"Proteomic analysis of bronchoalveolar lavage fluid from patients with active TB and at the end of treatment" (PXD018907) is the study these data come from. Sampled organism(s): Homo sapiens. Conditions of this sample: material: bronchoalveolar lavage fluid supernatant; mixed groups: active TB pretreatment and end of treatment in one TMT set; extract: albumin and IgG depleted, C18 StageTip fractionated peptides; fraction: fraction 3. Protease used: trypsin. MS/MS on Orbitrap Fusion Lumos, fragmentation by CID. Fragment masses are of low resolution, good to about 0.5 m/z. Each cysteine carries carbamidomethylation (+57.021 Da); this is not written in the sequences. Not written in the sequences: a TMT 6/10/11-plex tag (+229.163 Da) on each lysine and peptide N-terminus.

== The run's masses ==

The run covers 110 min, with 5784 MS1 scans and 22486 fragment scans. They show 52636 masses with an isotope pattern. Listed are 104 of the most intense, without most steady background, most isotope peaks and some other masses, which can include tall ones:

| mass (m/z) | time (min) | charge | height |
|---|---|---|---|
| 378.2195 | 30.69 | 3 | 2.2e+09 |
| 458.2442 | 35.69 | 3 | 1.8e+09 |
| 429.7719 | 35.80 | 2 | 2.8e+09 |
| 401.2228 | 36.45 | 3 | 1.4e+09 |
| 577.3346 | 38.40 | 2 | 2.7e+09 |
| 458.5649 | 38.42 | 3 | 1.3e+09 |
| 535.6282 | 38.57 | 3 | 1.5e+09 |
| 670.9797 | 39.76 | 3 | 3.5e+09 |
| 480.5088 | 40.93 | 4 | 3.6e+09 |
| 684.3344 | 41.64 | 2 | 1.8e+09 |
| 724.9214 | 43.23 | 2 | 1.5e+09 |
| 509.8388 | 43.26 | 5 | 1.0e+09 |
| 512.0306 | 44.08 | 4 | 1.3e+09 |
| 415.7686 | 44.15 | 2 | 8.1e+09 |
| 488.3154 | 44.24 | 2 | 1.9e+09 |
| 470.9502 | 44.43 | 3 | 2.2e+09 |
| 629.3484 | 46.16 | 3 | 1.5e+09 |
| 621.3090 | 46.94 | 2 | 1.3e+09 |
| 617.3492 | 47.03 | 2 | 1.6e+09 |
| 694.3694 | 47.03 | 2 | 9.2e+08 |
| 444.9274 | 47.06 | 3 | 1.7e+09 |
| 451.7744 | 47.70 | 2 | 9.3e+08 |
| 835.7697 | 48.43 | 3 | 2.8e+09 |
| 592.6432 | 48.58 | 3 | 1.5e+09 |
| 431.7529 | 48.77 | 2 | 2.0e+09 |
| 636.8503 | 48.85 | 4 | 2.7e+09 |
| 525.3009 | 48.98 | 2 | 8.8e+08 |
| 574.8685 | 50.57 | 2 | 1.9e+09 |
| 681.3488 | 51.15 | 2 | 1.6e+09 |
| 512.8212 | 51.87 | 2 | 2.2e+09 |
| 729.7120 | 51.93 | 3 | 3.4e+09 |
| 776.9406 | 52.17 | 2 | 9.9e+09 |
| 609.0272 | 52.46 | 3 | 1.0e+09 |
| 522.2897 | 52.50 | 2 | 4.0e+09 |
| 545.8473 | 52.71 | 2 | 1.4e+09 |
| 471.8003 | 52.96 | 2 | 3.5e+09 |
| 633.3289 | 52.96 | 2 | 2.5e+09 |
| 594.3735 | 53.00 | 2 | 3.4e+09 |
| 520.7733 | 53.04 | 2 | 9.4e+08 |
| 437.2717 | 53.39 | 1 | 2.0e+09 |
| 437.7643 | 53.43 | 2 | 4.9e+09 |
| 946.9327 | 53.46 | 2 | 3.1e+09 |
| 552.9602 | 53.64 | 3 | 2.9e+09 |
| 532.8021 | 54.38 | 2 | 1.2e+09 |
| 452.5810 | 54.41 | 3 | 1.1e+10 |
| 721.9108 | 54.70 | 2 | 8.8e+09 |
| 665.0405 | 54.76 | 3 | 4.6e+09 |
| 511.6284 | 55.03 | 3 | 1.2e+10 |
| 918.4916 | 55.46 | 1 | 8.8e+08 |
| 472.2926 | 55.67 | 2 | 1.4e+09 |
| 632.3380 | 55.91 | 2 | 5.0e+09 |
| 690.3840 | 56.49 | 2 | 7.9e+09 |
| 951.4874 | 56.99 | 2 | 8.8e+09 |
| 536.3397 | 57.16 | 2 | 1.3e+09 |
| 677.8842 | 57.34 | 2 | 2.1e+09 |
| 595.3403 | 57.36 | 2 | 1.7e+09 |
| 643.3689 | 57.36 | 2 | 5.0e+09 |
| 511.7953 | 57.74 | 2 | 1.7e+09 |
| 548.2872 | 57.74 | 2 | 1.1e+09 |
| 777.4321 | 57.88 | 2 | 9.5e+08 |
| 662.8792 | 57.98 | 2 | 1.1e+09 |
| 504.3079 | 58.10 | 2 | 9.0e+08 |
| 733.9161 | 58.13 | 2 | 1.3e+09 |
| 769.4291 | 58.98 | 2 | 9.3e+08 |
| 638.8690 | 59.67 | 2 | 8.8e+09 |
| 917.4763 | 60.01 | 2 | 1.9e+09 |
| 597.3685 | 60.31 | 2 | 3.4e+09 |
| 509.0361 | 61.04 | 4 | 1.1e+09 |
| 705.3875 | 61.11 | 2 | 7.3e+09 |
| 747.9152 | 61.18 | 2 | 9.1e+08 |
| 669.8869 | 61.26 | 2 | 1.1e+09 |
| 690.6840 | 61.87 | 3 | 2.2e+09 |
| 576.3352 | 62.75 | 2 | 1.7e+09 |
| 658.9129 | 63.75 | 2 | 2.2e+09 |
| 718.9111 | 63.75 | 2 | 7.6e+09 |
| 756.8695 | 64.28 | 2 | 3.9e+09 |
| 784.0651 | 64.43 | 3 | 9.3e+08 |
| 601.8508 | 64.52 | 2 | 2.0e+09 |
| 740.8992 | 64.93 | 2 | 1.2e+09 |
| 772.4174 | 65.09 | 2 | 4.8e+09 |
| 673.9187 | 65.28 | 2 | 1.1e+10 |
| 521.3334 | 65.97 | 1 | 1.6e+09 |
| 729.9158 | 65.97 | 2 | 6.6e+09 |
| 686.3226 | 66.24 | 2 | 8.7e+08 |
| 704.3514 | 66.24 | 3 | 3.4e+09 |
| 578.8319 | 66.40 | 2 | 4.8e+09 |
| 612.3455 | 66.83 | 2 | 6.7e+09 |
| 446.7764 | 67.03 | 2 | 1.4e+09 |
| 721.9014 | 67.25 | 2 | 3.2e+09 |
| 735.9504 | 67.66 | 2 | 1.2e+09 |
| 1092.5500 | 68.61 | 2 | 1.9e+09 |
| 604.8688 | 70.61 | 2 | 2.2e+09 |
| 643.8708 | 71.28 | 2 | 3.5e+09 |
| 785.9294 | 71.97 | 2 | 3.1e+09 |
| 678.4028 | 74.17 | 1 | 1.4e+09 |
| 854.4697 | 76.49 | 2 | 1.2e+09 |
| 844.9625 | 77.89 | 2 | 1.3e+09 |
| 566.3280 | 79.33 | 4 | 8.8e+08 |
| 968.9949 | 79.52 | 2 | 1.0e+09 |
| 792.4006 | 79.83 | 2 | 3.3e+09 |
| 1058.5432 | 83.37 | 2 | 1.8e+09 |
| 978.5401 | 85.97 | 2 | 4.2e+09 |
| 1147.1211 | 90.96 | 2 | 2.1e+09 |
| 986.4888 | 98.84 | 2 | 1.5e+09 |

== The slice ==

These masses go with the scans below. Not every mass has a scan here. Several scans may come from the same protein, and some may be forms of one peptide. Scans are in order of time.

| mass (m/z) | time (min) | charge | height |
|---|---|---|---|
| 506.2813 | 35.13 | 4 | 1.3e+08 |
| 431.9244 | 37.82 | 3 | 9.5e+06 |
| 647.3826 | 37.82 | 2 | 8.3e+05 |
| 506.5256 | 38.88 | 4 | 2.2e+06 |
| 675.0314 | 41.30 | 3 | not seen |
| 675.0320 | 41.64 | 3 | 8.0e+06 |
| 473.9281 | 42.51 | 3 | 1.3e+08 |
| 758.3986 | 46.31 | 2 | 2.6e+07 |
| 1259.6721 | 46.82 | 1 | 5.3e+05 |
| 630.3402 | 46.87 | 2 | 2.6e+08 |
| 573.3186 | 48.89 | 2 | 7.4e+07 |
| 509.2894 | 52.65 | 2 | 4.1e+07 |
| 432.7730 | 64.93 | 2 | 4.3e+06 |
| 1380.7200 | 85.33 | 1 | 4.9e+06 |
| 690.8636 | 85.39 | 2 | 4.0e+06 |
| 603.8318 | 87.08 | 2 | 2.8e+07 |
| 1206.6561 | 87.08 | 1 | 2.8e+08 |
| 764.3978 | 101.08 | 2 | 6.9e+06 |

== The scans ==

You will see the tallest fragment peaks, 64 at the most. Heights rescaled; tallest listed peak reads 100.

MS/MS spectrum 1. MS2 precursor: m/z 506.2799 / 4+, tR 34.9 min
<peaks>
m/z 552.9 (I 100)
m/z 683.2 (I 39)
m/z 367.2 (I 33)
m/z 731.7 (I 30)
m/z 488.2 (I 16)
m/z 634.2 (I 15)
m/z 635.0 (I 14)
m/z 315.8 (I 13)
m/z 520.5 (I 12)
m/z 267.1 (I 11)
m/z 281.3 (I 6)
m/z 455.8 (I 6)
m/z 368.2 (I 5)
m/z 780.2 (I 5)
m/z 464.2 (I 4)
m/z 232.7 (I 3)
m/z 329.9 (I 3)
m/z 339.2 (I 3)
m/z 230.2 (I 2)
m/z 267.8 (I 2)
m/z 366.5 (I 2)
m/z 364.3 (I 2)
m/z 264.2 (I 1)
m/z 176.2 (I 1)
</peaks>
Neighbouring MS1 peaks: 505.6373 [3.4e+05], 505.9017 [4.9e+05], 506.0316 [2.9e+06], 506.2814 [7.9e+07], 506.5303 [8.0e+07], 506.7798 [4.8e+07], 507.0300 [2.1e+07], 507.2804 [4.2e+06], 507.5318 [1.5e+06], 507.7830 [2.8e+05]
Interpreted peaks: 634.2 y10++, 683.2 y11++ +P, 455.8 y11+++, 731.7 y12++ +P, 488.2 y12+++, 780.2 y13++ +P, 520.5 y13+++, 552.9 y14+++ +P, 367.2 b1 +H, 464.2 b2 +P, 232.7 b2++, 281.3 b3++ +P, 329.9 b4++ +P, 339.2 a1, 368.2 b1 isotope
Candidate sequences: {"HPPPPPFQNQQRPPR": 0.90}

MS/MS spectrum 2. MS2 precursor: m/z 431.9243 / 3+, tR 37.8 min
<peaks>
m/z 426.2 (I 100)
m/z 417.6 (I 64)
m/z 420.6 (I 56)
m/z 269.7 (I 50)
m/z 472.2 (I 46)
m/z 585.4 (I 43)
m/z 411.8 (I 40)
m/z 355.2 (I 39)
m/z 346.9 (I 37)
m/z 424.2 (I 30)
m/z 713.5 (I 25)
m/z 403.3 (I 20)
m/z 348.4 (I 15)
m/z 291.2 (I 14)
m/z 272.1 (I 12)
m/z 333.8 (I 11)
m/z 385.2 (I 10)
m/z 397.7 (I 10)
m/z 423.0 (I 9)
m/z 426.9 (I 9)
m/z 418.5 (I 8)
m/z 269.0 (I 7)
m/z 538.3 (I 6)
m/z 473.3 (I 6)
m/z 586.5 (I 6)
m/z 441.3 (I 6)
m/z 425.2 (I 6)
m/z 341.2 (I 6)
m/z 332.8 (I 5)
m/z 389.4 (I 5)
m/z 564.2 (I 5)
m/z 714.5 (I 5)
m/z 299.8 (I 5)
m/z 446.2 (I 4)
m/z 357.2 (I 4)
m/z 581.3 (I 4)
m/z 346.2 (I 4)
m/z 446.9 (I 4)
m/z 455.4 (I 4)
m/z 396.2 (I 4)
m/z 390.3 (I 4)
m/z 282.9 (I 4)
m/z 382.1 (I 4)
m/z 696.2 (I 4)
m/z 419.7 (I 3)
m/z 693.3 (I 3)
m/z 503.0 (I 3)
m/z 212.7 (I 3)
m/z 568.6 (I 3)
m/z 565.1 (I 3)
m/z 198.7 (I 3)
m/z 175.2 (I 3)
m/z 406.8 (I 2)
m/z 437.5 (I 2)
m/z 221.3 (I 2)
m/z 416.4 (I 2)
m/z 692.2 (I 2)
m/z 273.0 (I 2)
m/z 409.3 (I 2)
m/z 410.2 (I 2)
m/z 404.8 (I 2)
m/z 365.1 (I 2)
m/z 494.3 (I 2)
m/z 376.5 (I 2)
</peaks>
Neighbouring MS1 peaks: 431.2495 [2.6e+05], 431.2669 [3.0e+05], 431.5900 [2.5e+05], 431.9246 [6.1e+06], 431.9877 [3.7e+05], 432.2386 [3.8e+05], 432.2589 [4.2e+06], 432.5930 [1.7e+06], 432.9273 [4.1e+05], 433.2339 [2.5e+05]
Interpreted peaks: 272.1 y2 +PR, 385.2 y3 +L, 472.2 y4 +S, 585.4 y5 +L, 713.5 y6 +Q, 357.2 y6++, 424.2 b2 +GH, 581.3 b3 +R(cit), 291.2 b3++, 355.2 b4++ +Q, 411.8 b5++ +L, 348.4 y6-H2O++, 426.9 y7-H2O++, 396.2 a2, 426.2 precursor-H2O+++, 425.2 b2 isotope, 473.3 y4 isotope, 586.5 y5 isotope, 714.5 y6 isotope
Candidate sequences: {"GHR(cit)QLSLPR": 0.90}

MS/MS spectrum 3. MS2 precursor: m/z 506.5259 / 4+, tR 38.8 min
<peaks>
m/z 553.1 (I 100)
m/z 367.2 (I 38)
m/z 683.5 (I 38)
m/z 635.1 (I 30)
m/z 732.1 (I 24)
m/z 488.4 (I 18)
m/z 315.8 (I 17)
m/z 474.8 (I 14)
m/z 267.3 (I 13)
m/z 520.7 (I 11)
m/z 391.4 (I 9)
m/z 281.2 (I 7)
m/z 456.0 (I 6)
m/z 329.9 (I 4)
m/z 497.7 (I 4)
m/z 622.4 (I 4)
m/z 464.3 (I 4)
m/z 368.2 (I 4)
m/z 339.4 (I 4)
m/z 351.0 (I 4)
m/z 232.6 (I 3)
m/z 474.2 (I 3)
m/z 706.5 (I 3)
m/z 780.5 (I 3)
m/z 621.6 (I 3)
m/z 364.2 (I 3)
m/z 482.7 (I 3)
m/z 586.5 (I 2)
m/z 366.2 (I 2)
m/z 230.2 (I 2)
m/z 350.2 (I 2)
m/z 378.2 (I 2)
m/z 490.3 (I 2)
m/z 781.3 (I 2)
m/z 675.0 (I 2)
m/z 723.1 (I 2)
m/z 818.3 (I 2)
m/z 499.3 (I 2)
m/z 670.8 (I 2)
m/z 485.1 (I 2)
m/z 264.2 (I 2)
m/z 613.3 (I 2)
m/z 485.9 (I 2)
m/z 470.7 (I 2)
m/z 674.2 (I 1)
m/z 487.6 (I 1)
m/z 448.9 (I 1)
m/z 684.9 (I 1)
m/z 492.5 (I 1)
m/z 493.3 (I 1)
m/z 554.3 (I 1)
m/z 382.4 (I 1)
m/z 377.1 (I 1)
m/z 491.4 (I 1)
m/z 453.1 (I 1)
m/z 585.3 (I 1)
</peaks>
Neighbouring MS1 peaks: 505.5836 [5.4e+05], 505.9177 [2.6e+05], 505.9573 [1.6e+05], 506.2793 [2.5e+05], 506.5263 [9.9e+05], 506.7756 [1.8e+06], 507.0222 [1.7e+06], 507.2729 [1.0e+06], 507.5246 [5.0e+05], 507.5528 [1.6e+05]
Relative to scan 1, this peptide measures about 0.98 Da heavier. The peaks in common include scan 1's b3++, b4++, y11++, y12++, y12+++, y13++, y13+++ and y14+++.
Interpreted peaks: 586.5 y9++, 635.1 y10++ +P, 683.5 y11++ +P, 732.1 y12++ +P, 488.4 y12+++, 780.5 y13++ +P, 520.7 y13+++, 553.1 y14+++ +P, 367.2 b1 +H, 464.3 b2 +P, 232.6 b2++, 281.2 b3++ +P, 329.9 b4++ +P, 378.2 b5++ +P, 339.4 a1, 391.4 y6++ or y9+++, 368.2 b1 isotope
Candidate sequences: {"HPPPPPFQN(deam)QQRPPR": 0.90}

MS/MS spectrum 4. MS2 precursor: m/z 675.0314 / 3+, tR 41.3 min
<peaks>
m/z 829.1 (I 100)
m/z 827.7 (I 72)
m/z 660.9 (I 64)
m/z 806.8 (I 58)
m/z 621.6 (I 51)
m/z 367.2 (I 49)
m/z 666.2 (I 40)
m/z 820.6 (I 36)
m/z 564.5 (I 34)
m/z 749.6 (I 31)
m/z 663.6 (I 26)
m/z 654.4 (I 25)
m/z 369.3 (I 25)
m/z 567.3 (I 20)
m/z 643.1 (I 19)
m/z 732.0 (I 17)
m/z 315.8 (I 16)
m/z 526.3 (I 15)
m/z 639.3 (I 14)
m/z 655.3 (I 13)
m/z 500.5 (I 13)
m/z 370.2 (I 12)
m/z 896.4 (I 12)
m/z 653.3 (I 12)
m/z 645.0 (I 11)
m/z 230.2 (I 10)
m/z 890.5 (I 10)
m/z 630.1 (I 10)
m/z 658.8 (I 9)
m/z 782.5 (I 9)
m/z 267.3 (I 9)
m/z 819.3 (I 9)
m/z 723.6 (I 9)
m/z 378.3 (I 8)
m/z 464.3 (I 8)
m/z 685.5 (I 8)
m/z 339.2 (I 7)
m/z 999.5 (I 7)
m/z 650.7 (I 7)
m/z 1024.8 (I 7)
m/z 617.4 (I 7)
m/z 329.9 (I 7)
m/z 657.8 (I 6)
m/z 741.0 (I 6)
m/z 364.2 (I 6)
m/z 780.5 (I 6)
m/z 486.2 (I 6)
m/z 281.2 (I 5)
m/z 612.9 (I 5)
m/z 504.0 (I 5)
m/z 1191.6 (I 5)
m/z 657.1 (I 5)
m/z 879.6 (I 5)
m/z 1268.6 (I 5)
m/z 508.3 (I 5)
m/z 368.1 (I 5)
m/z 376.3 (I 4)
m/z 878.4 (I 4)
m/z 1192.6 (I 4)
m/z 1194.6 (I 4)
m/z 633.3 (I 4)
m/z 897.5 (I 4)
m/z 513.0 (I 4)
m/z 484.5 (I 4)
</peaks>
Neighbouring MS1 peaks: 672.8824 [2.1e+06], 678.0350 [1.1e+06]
Same neutral mass as scan 3, in a different charge state, but 2 min later. A modification may sit on another residue here, which would move the fragments between the two sites. Recurring here: scan 3's b1, b2, b3++, b4++, b5++, y12++ and y13++.
Interpreted peaks: 369.3 y3 +PPR, 526.3 y4 +R(cit), 654.4 y5 +Q, 782.5 y6 +Q, 896.4 y7 +N, 513.0 y8++ +Q, 1268.6 y10 +PF, 732.0 y12++ +PP, 780.5 y13++ +P, 829.1 y14++ +P, 367.2 b1 +H, 464.3 b2 +P, 281.2 b3++ +P, 329.9 b4++ +P, 378.3 b5++ +P, 999.5 b7 +PF, 500.5 b7++, 564.5 b8++ +Q, 621.6 b9++ +N, 685.5 b10++ +Q, 749.6 b11++ +Q, 827.7 b12++ +R(cit), 508.3 y4-H2O, 339.2 a1, 368.1 b1 isotope, 655.3 y5 isotope, 897.5 y7 isotope
Candidate sequences: {"HPPPPPFQNQQR(cit)PPR": 0.85}

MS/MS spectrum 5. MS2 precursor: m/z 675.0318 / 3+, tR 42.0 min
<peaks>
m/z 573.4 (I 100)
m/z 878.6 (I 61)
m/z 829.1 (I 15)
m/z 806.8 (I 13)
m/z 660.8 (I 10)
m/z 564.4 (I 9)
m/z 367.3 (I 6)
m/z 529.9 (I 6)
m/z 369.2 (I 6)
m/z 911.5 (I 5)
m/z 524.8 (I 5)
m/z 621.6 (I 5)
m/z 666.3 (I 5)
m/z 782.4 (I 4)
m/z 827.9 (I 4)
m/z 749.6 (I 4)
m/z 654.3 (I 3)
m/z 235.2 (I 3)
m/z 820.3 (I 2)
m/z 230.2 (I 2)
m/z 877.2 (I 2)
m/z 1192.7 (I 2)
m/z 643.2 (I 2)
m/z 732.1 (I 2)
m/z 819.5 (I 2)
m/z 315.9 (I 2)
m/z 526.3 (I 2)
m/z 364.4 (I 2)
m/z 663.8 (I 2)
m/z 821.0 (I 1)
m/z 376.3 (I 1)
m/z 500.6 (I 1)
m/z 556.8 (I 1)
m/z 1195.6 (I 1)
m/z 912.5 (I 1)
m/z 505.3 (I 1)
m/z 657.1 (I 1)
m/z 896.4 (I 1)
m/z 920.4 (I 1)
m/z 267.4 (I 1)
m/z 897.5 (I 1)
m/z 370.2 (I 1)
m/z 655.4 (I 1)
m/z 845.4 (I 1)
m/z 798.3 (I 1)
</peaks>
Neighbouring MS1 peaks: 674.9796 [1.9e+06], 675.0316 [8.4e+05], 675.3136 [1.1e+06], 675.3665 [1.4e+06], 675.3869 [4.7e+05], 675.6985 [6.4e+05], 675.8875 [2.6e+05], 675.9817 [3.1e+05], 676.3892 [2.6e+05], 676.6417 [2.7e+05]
The same precursor as scan 4. The peaks in common include that scan's b8++, b9++, b11++, b12++, y3, y5, y6 and y14++.
Interpreted peaks: 369.2 y3 +PPR, 654.3 y5 +QR(cit), 782.4 y6 +Q, 829.1 y14++, 367.3 b1 +H, 564.4 b8++, 621.6 b9++ +N, 749.6 b11++ +QQ, 827.9 b12++ +R(cit), 370.2 y3 isotope, 655.4 y5 isotope
Candidate sequences: {"HPPPPPFQNQQR(cit)PPR": 0.65, "HPPPPPFQNQQ(deam)RPPR": 0.25}

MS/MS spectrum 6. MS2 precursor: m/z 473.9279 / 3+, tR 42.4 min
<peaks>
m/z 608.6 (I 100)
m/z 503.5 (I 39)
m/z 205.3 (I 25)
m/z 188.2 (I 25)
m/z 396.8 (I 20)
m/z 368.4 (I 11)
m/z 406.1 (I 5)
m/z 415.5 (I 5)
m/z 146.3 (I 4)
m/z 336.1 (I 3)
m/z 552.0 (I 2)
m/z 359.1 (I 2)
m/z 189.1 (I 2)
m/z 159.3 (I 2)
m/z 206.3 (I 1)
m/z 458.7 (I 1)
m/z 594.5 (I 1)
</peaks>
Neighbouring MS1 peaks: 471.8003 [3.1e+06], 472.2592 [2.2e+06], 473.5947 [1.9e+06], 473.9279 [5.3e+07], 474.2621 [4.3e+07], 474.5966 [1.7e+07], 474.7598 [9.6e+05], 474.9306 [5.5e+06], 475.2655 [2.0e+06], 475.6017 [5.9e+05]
Interpreted peaks: 205.3 y1 +W, 415.5 y3 +PL, 503.5 b6++, 336.1 b6+++, 552.0 b7++ +P, 368.4 b7+++, 608.6 b8++ +L, 406.1 b8+++
Candidate sequences: {"RHPQEQPLW": 0.70}

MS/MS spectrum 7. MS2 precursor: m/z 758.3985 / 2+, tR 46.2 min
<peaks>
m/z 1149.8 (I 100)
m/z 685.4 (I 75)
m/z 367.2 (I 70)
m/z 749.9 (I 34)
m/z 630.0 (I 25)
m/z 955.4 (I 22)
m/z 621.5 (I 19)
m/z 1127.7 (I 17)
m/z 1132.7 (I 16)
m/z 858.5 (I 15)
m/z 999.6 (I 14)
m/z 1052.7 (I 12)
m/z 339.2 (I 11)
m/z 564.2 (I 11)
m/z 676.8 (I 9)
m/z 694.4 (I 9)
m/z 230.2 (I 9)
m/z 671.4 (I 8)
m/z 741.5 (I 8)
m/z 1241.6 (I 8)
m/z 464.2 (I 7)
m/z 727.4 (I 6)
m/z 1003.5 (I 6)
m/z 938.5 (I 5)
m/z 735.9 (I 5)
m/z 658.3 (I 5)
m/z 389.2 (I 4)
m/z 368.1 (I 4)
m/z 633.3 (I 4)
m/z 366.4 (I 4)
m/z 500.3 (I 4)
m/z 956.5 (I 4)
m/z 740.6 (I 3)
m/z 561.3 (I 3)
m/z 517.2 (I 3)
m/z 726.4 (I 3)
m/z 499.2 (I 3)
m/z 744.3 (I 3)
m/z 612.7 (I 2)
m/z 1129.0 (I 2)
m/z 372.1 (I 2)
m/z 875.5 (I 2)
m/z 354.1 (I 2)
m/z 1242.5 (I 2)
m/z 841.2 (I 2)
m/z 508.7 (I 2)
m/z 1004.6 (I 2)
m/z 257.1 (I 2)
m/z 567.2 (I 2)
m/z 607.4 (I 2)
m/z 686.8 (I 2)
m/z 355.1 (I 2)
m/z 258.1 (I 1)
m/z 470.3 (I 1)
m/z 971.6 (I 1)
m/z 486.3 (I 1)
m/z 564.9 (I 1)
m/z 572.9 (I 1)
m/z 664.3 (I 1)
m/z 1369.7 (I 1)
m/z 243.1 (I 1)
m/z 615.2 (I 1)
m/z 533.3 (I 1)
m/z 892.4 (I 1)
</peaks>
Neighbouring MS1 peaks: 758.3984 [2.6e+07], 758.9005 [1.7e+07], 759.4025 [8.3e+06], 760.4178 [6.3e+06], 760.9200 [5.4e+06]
Relative to scan 4, the neutral mass is about 507.29 Da lighter. Shared peaks include scan 4's b1, b2, b7, b8++, b9++ and b10++. Shifted by that mass: that scan's y7 to 389.2 (y3 here).
Interpreted peaks: 389.2 y3 +NQQ, 517.2 y4 +Q, 858.5 y7 +PPF, 955.4 y8 +P, 1052.7 y9 +P, 1149.8 y10 +P, 367.2 b1 +H, 464.2 b2 +P, 561.3 b3 +P, 658.3 b4 +P, 999.6 b7 +PPF, 1127.7 b8 +Q, 564.2 b8++, 1241.6 b9 +N, 621.5 b9++, 685.4 b10++ +Q, 372.1 y3-NH3, 499.2 y4-H2O, 744.3 y6-NH3, 938.5 y8-NH3, 1132.7 y10-NH3, 339.2 a1, 727.4 a5, 749.9 precursor-H2O++, 368.1 b1 isotope, 956.5 y8 isotope, 1242.5 b9 isotope
Candidate sequences: {"HPPPPPFQNQQ": 0.99}

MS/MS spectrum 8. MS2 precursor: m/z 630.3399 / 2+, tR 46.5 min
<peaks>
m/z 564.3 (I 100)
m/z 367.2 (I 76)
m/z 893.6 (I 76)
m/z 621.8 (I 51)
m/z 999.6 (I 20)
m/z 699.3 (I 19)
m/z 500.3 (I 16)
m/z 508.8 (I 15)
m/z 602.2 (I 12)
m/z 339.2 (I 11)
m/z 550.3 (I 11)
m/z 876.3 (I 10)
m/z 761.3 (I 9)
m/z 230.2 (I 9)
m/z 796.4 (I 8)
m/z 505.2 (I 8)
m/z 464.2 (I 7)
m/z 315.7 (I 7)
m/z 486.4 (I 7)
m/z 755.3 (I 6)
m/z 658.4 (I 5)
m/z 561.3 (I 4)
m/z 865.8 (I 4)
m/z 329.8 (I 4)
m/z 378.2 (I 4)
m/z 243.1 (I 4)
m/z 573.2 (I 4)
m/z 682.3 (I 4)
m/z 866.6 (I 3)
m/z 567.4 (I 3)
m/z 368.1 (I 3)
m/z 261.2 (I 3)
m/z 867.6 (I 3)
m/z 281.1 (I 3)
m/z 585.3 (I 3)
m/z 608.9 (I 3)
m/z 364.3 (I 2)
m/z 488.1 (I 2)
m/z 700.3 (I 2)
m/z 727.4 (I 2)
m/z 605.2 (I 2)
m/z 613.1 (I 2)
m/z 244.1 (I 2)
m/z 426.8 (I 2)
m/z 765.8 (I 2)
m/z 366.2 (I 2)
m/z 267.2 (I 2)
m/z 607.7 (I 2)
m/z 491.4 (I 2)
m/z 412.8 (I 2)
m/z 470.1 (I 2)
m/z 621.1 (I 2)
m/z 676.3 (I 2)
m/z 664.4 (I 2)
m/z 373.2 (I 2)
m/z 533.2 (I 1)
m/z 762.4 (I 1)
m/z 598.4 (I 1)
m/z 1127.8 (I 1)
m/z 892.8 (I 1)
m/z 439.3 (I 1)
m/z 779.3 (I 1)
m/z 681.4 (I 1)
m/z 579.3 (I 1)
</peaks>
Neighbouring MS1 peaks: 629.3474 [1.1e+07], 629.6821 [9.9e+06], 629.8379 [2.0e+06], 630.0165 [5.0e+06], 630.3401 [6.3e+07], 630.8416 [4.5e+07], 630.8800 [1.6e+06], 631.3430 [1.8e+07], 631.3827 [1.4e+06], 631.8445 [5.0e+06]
Relative to scan 7, the neutral mass is about 256.12 Da lighter. Recurring here: that scan's b1, b2, b3, b4, b7 and b8++. Moved by the same mass: that scan's y4 to 261.2 (y2 here), y7 to 602.2 (y5 here), y8 to 699.3 (y6 here), y9 to 796.4 (y7 here), y10 to 893.6 (y8 here).
Interpreted peaks: 261.2 y2 +QN, 505.2 y4 +PF, 602.2 y5 +P, 699.3 y6 +P, 796.4 y7 +P, 893.6 y8 +P, 367.2 b1 +H, 464.2 b2 +P, 561.3 b3 +P, 658.4 b4 +P, 755.3 b5 +P, 378.2 b5++, 999.6 b7 +PF, 500.3 b7++, 564.3 b8++ +Q, 243.1 y2-H2O, 488.1 y4-NH3, 585.3 y5-NH3, 682.3 y6-NH3, 876.3 y8-NH3, 339.2 a1, 727.4 a5, 621.8 precursor-H2O++, 368.1 b1 isotope, 700.3 y6 isotope
Candidate sequences: {"HPPPPPFQN": 0.99}

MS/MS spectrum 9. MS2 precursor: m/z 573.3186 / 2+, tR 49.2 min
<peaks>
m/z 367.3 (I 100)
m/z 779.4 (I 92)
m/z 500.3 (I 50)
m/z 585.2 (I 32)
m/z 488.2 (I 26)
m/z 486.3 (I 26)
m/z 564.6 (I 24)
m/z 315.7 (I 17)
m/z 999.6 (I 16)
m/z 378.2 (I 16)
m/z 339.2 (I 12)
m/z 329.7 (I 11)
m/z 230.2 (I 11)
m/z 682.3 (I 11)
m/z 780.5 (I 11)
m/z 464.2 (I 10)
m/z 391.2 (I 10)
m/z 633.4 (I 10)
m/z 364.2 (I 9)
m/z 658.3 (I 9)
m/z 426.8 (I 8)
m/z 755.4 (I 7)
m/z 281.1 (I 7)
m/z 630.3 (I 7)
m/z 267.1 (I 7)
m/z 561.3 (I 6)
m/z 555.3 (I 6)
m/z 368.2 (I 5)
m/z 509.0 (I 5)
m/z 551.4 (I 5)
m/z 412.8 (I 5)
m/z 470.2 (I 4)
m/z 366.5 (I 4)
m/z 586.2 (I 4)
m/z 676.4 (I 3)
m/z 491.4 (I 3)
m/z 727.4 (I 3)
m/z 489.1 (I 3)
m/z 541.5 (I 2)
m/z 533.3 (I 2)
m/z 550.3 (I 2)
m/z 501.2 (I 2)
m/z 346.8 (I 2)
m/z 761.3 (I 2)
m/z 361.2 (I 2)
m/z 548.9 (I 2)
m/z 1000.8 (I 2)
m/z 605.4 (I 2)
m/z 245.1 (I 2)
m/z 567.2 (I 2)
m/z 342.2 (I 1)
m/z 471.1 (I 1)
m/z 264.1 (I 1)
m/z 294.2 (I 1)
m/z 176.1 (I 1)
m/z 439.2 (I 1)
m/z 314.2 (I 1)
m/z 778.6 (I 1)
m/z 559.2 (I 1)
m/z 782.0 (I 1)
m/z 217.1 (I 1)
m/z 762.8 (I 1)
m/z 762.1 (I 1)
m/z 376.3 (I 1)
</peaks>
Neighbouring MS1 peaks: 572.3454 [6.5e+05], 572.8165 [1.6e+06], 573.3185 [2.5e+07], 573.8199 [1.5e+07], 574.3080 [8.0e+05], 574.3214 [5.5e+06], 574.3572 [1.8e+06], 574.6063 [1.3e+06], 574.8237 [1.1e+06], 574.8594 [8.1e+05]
Against scan 8, the neutral mass is about 114.04 Da lighter. Shared peaks include that scan's b1, b2, b3, b4, b5, b5++, b7 and b7++. Moved by the same mass: scan 8's y4 to 391.2 (y3 here), y5 to 488.2 (y4 here), y6 to 585.2 (y5 here), y7 to 682.3 (y6 here), y8 to 779.4 (y7 here).
Interpreted peaks: 391.2 y3 +PFQ, 488.2 y4 +P, 585.2 y5 +P, 682.3 y6 +P, 779.4 y7 +P, 367.3 b1 +H, 464.2 b2 +P, 561.3 b3 +P, 658.3 b4 +P, 329.7 b4++, 755.4 b5 +P, 378.2 b5++, 426.8 b6++ +P, 999.6 b7 +F, 500.3 b7++, 470.2 y4-H2O, 339.2 a1, 533.3 a3, 630.3 a4, 727.4 a5, 564.6 precursor-H2O++, 368.2 b1 isotope, 489.1 y4 isotope, 586.2 y5 isotope, 780.5 y7 isotope
Candidate sequences: {"HPPPPPFQ": 0.99}

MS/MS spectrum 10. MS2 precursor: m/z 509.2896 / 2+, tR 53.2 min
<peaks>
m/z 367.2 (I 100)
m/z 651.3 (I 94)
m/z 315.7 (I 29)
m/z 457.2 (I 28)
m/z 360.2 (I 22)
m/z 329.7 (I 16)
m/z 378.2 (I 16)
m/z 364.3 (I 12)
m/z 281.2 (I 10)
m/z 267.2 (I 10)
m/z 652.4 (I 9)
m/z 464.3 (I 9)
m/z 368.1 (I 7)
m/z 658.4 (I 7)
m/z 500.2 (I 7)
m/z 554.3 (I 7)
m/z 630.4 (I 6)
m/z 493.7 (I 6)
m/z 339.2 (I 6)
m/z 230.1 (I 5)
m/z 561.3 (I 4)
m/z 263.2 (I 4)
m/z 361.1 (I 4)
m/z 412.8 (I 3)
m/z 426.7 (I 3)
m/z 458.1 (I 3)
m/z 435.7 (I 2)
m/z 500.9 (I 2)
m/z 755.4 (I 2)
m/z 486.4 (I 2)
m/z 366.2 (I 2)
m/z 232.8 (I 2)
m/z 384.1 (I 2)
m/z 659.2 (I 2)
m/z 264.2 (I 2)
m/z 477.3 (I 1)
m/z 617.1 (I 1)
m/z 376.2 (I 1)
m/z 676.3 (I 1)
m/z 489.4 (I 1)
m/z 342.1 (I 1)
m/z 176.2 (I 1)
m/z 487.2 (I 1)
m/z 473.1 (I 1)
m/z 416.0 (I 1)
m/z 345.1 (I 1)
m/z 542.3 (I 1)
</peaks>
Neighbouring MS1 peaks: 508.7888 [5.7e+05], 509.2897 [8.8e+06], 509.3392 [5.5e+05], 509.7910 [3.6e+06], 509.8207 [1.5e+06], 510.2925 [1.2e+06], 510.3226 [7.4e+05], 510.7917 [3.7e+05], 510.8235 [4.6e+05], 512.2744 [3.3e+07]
Relative to scan 9, this peptide measures about 128.06 Da lighter. Shared peaks include that scan's b1, b2, b3, b4, b4++, b5, b5++ and b6++. Moved by the same mass: that scan's y3 to 263.2 (y2 here), y4 to 360.2 (y3 here), y5 to 457.2 (y4 here), y6 to 554.3 (y5 here), y7 to 651.3 (y6 here).
Interpreted peaks: 263.2 y2 +PF, 360.2 y3 +P, 457.2 y4 +P, 554.3 y5 +P, 651.3 y6 +P, 367.2 b1 +H, 464.3 b2 +P, 561.3 b3 +P, 658.4 b4 +P, 329.7 b4++, 755.4 b5 +P, 378.2 b5++, 426.7 b6++ +P, 339.2 a1, 630.4 a4, 500.2 precursor-H2O++, 361.1 y3 isotope, 368.1 b1 isotope, 458.1 y4 isotope, 652.4 y6 isotope, 659.2 b4 isotope
Candidate sequences: {"HPPPPPF": 0.99}

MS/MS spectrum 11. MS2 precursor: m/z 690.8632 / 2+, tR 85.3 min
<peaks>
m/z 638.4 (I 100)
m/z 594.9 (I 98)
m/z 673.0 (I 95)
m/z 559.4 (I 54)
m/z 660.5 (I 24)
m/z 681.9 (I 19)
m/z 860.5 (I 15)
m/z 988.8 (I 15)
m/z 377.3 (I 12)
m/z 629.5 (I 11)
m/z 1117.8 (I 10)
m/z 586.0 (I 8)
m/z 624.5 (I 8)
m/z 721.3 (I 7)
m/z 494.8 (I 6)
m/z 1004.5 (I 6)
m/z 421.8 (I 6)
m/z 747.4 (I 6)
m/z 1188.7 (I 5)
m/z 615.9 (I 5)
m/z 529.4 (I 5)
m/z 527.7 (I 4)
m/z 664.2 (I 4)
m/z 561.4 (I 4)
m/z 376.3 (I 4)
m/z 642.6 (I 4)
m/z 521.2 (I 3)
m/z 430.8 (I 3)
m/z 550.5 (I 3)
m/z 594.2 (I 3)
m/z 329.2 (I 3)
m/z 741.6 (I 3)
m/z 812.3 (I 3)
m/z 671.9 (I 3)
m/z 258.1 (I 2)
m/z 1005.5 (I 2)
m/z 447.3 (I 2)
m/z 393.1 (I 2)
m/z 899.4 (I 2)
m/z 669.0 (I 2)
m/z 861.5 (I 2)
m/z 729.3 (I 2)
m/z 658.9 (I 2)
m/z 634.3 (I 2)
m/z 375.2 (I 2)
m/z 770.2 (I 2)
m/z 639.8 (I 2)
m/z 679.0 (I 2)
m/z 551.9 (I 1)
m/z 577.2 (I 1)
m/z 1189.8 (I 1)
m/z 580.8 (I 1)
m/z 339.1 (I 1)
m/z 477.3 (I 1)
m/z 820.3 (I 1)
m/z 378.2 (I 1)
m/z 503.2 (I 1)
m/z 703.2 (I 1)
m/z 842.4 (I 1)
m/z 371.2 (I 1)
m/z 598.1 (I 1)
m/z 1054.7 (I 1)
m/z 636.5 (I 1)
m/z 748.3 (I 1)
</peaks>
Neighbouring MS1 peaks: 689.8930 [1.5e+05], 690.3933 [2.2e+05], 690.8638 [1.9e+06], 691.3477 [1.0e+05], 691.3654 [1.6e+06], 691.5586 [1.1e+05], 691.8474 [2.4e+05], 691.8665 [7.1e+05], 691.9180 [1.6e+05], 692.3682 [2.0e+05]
Interpreted peaks: 393.1 y4, 521.2 y5 +Q, 634.3 y6 +L, 721.3 y7 +S, 1004.5 y10 +PSV, 377.3 b1 +F, 561.4 b3 +PS, 660.5 b4 +V, 747.4 b5 +S, 860.5 b6 +L, 988.8 b7 +Q, 1117.8 b8 +E, 1188.7 b9 +A, 729.3 b5-H2O, 681.9 precursor-H2O++, 378.2 b1 isotope, 748.3 b5 isotope, 861.5 b6 isotope, 1005.5 y10 isotope, 1189.8 b9 isotope
Candidate sequences: {"FPSVSLQEASS": 0.99}

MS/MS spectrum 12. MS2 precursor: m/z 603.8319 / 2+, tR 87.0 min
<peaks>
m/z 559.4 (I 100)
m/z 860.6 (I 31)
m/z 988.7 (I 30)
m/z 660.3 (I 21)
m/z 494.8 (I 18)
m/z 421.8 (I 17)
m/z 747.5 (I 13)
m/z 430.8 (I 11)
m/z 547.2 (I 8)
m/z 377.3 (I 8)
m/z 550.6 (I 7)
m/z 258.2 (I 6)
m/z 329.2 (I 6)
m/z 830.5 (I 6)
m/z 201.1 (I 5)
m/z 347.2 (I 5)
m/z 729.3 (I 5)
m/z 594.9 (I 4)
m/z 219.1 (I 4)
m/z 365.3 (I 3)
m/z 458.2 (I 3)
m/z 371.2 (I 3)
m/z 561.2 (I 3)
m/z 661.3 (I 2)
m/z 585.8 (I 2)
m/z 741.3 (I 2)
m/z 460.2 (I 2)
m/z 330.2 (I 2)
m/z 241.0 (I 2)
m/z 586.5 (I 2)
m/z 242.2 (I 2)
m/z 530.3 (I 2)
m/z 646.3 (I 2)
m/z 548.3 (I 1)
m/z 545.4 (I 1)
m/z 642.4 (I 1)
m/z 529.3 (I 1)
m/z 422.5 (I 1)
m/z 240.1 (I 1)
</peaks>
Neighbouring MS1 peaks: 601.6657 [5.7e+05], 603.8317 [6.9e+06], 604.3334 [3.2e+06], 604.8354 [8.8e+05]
Compared with scan 11, this peptide measures about 174.06 Da lighter. Shared peaks include that scan's b1, b4, b5, b6 and b7. Shifted by that mass: scan 11's y4 to 219.1 (y2 here), y5 to 347.2 (y3 here), y6 to 460.2 (y4 here), y7 to 547.2 (y5 here), y10 to 830.5 (y8 here).
Interpreted peaks: 219.1 y2 +EA, 347.2 y3 +Q, 460.2 y4 +L, 547.2 y5 +S, 830.5 y8 +PSV, 377.3 b1 +F, 660.3 b4 +PSV, 747.5 b5 +S, 860.6 b6 +L, 988.7 b7 +Q, 201.1 y2-H2O, 329.2 y3-H2O, 529.3 y5-H2O, 594.9 precursor-H2O++, 548.3 y5 isotope, 661.3 b4 isotope
Candidate sequences: {"FPSVSLQEA": 0.99}

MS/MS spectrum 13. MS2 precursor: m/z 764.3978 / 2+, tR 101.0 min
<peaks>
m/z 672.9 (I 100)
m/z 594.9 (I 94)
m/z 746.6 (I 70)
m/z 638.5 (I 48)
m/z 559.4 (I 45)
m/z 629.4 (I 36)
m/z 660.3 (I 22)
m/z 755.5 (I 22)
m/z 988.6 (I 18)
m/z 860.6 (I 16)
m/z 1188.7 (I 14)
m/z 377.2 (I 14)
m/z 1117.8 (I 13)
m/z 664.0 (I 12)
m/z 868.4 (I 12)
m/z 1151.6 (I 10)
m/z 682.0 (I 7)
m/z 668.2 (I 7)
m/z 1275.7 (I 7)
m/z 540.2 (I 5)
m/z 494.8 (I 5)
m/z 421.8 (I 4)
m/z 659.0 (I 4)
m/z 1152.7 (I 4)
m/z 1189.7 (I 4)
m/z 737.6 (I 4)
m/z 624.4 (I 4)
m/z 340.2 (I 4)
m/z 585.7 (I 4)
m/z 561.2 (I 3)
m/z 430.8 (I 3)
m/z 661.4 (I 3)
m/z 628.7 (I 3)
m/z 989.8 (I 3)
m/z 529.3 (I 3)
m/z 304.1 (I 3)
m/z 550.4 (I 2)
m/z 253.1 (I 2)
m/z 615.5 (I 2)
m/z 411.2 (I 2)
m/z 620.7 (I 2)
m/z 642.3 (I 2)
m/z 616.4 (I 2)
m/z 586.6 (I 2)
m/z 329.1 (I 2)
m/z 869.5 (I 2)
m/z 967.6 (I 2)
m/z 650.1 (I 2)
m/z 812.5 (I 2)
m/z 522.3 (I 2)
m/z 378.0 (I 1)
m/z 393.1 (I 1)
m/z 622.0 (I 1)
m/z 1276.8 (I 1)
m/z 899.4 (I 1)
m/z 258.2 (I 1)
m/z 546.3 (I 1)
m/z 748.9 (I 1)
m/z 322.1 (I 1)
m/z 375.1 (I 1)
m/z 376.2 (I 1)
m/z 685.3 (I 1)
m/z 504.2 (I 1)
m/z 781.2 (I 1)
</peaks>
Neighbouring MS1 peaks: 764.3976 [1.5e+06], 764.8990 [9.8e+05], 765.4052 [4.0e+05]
Against scan 11, the neutral mass is about 147.07 Da heavier. Shared peaks include that scan's b1, b3, b4, b6, b7, b8 and b9. Moved by the same mass: scan 11's y4 to 540.2 (y5 here), y5 to 668.2 (y6 here), y7 to 868.4 (y8 here), y10 to 1151.6 (y11 here).
Interpreted peaks: 253.1 y2 +SF, 340.2 y3 +S, 411.2 y4 +A, 540.2 y5 +E, 668.2 y6 +Q, 868.4 y8 +SL, 1151.6 y11 +PSV, 377.2 b1 +F, 561.2 b3 +PS, 660.3 b4 +V, 860.6 b6 +SL, 988.6 b7 +Q, 1117.8 b8 +E, 1188.7 b9 +A, 1275.7 b10 +S, 642.3 b4-H2O, 755.5 precursor-H2O++, 661.4 b4 isotope, 869.5 y8 isotope, 1152.7 y11 isotope, 1189.7 b9 isotope, 1276.8 b10 isotope
Candidate sequences: {"FPSVSLQEASSF": 0.99}

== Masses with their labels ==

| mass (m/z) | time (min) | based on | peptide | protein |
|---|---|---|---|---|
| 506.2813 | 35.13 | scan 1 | HPPPPPFQNQQRPPR | PRR4 |
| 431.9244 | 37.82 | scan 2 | GHR(cit)QLSLPR | PRR4 |
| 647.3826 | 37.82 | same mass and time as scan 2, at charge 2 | GHR(cit)QLSLPR | PRR4 |
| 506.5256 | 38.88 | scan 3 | HPPPPPFQN(deam)QQRPPR | PRR4 |
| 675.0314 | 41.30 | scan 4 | HPPPPPFQNQQR(cit)PPR | PRR4 |
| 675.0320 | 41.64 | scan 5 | HPPPPPFQNQQR(cit)PPR (site uncertain) | PRR4 |
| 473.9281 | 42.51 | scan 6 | RHPQEQPLW (uncertain) | PRR4, if the peptide is right |
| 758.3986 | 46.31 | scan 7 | HPPPPPFQNQQ | PRR4 |
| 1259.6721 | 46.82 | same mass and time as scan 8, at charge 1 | HPPPPPFQN | PRR4 |
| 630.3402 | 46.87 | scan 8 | HPPPPPFQN | PRR4 |
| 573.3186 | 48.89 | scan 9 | HPPPPPFQ | PRR4 |
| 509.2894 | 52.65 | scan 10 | HPPPPPF | PRR4 |
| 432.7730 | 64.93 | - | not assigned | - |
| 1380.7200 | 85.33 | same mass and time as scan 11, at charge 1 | FPSVSLQEASS | PRR4 |
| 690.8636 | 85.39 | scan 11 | FPSVSLQEASS | PRR4 |
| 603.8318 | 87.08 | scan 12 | FPSVSLQEA | PRR4 |
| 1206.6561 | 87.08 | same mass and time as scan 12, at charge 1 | FPSVSLQEA | PRR4 |
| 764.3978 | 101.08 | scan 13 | FPSVSLQEASSF | PRR4 |

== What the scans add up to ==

- Scans 1, 2, 3, 4, 5, 7, 8, 9, 10, 11, 12 and 13: 9 peptides of Proline-rich protein 4 (PRR4, Q16378). These scans cover residues 82-96 and 98-118 of its 134 residues. Scan 6 may belong here too.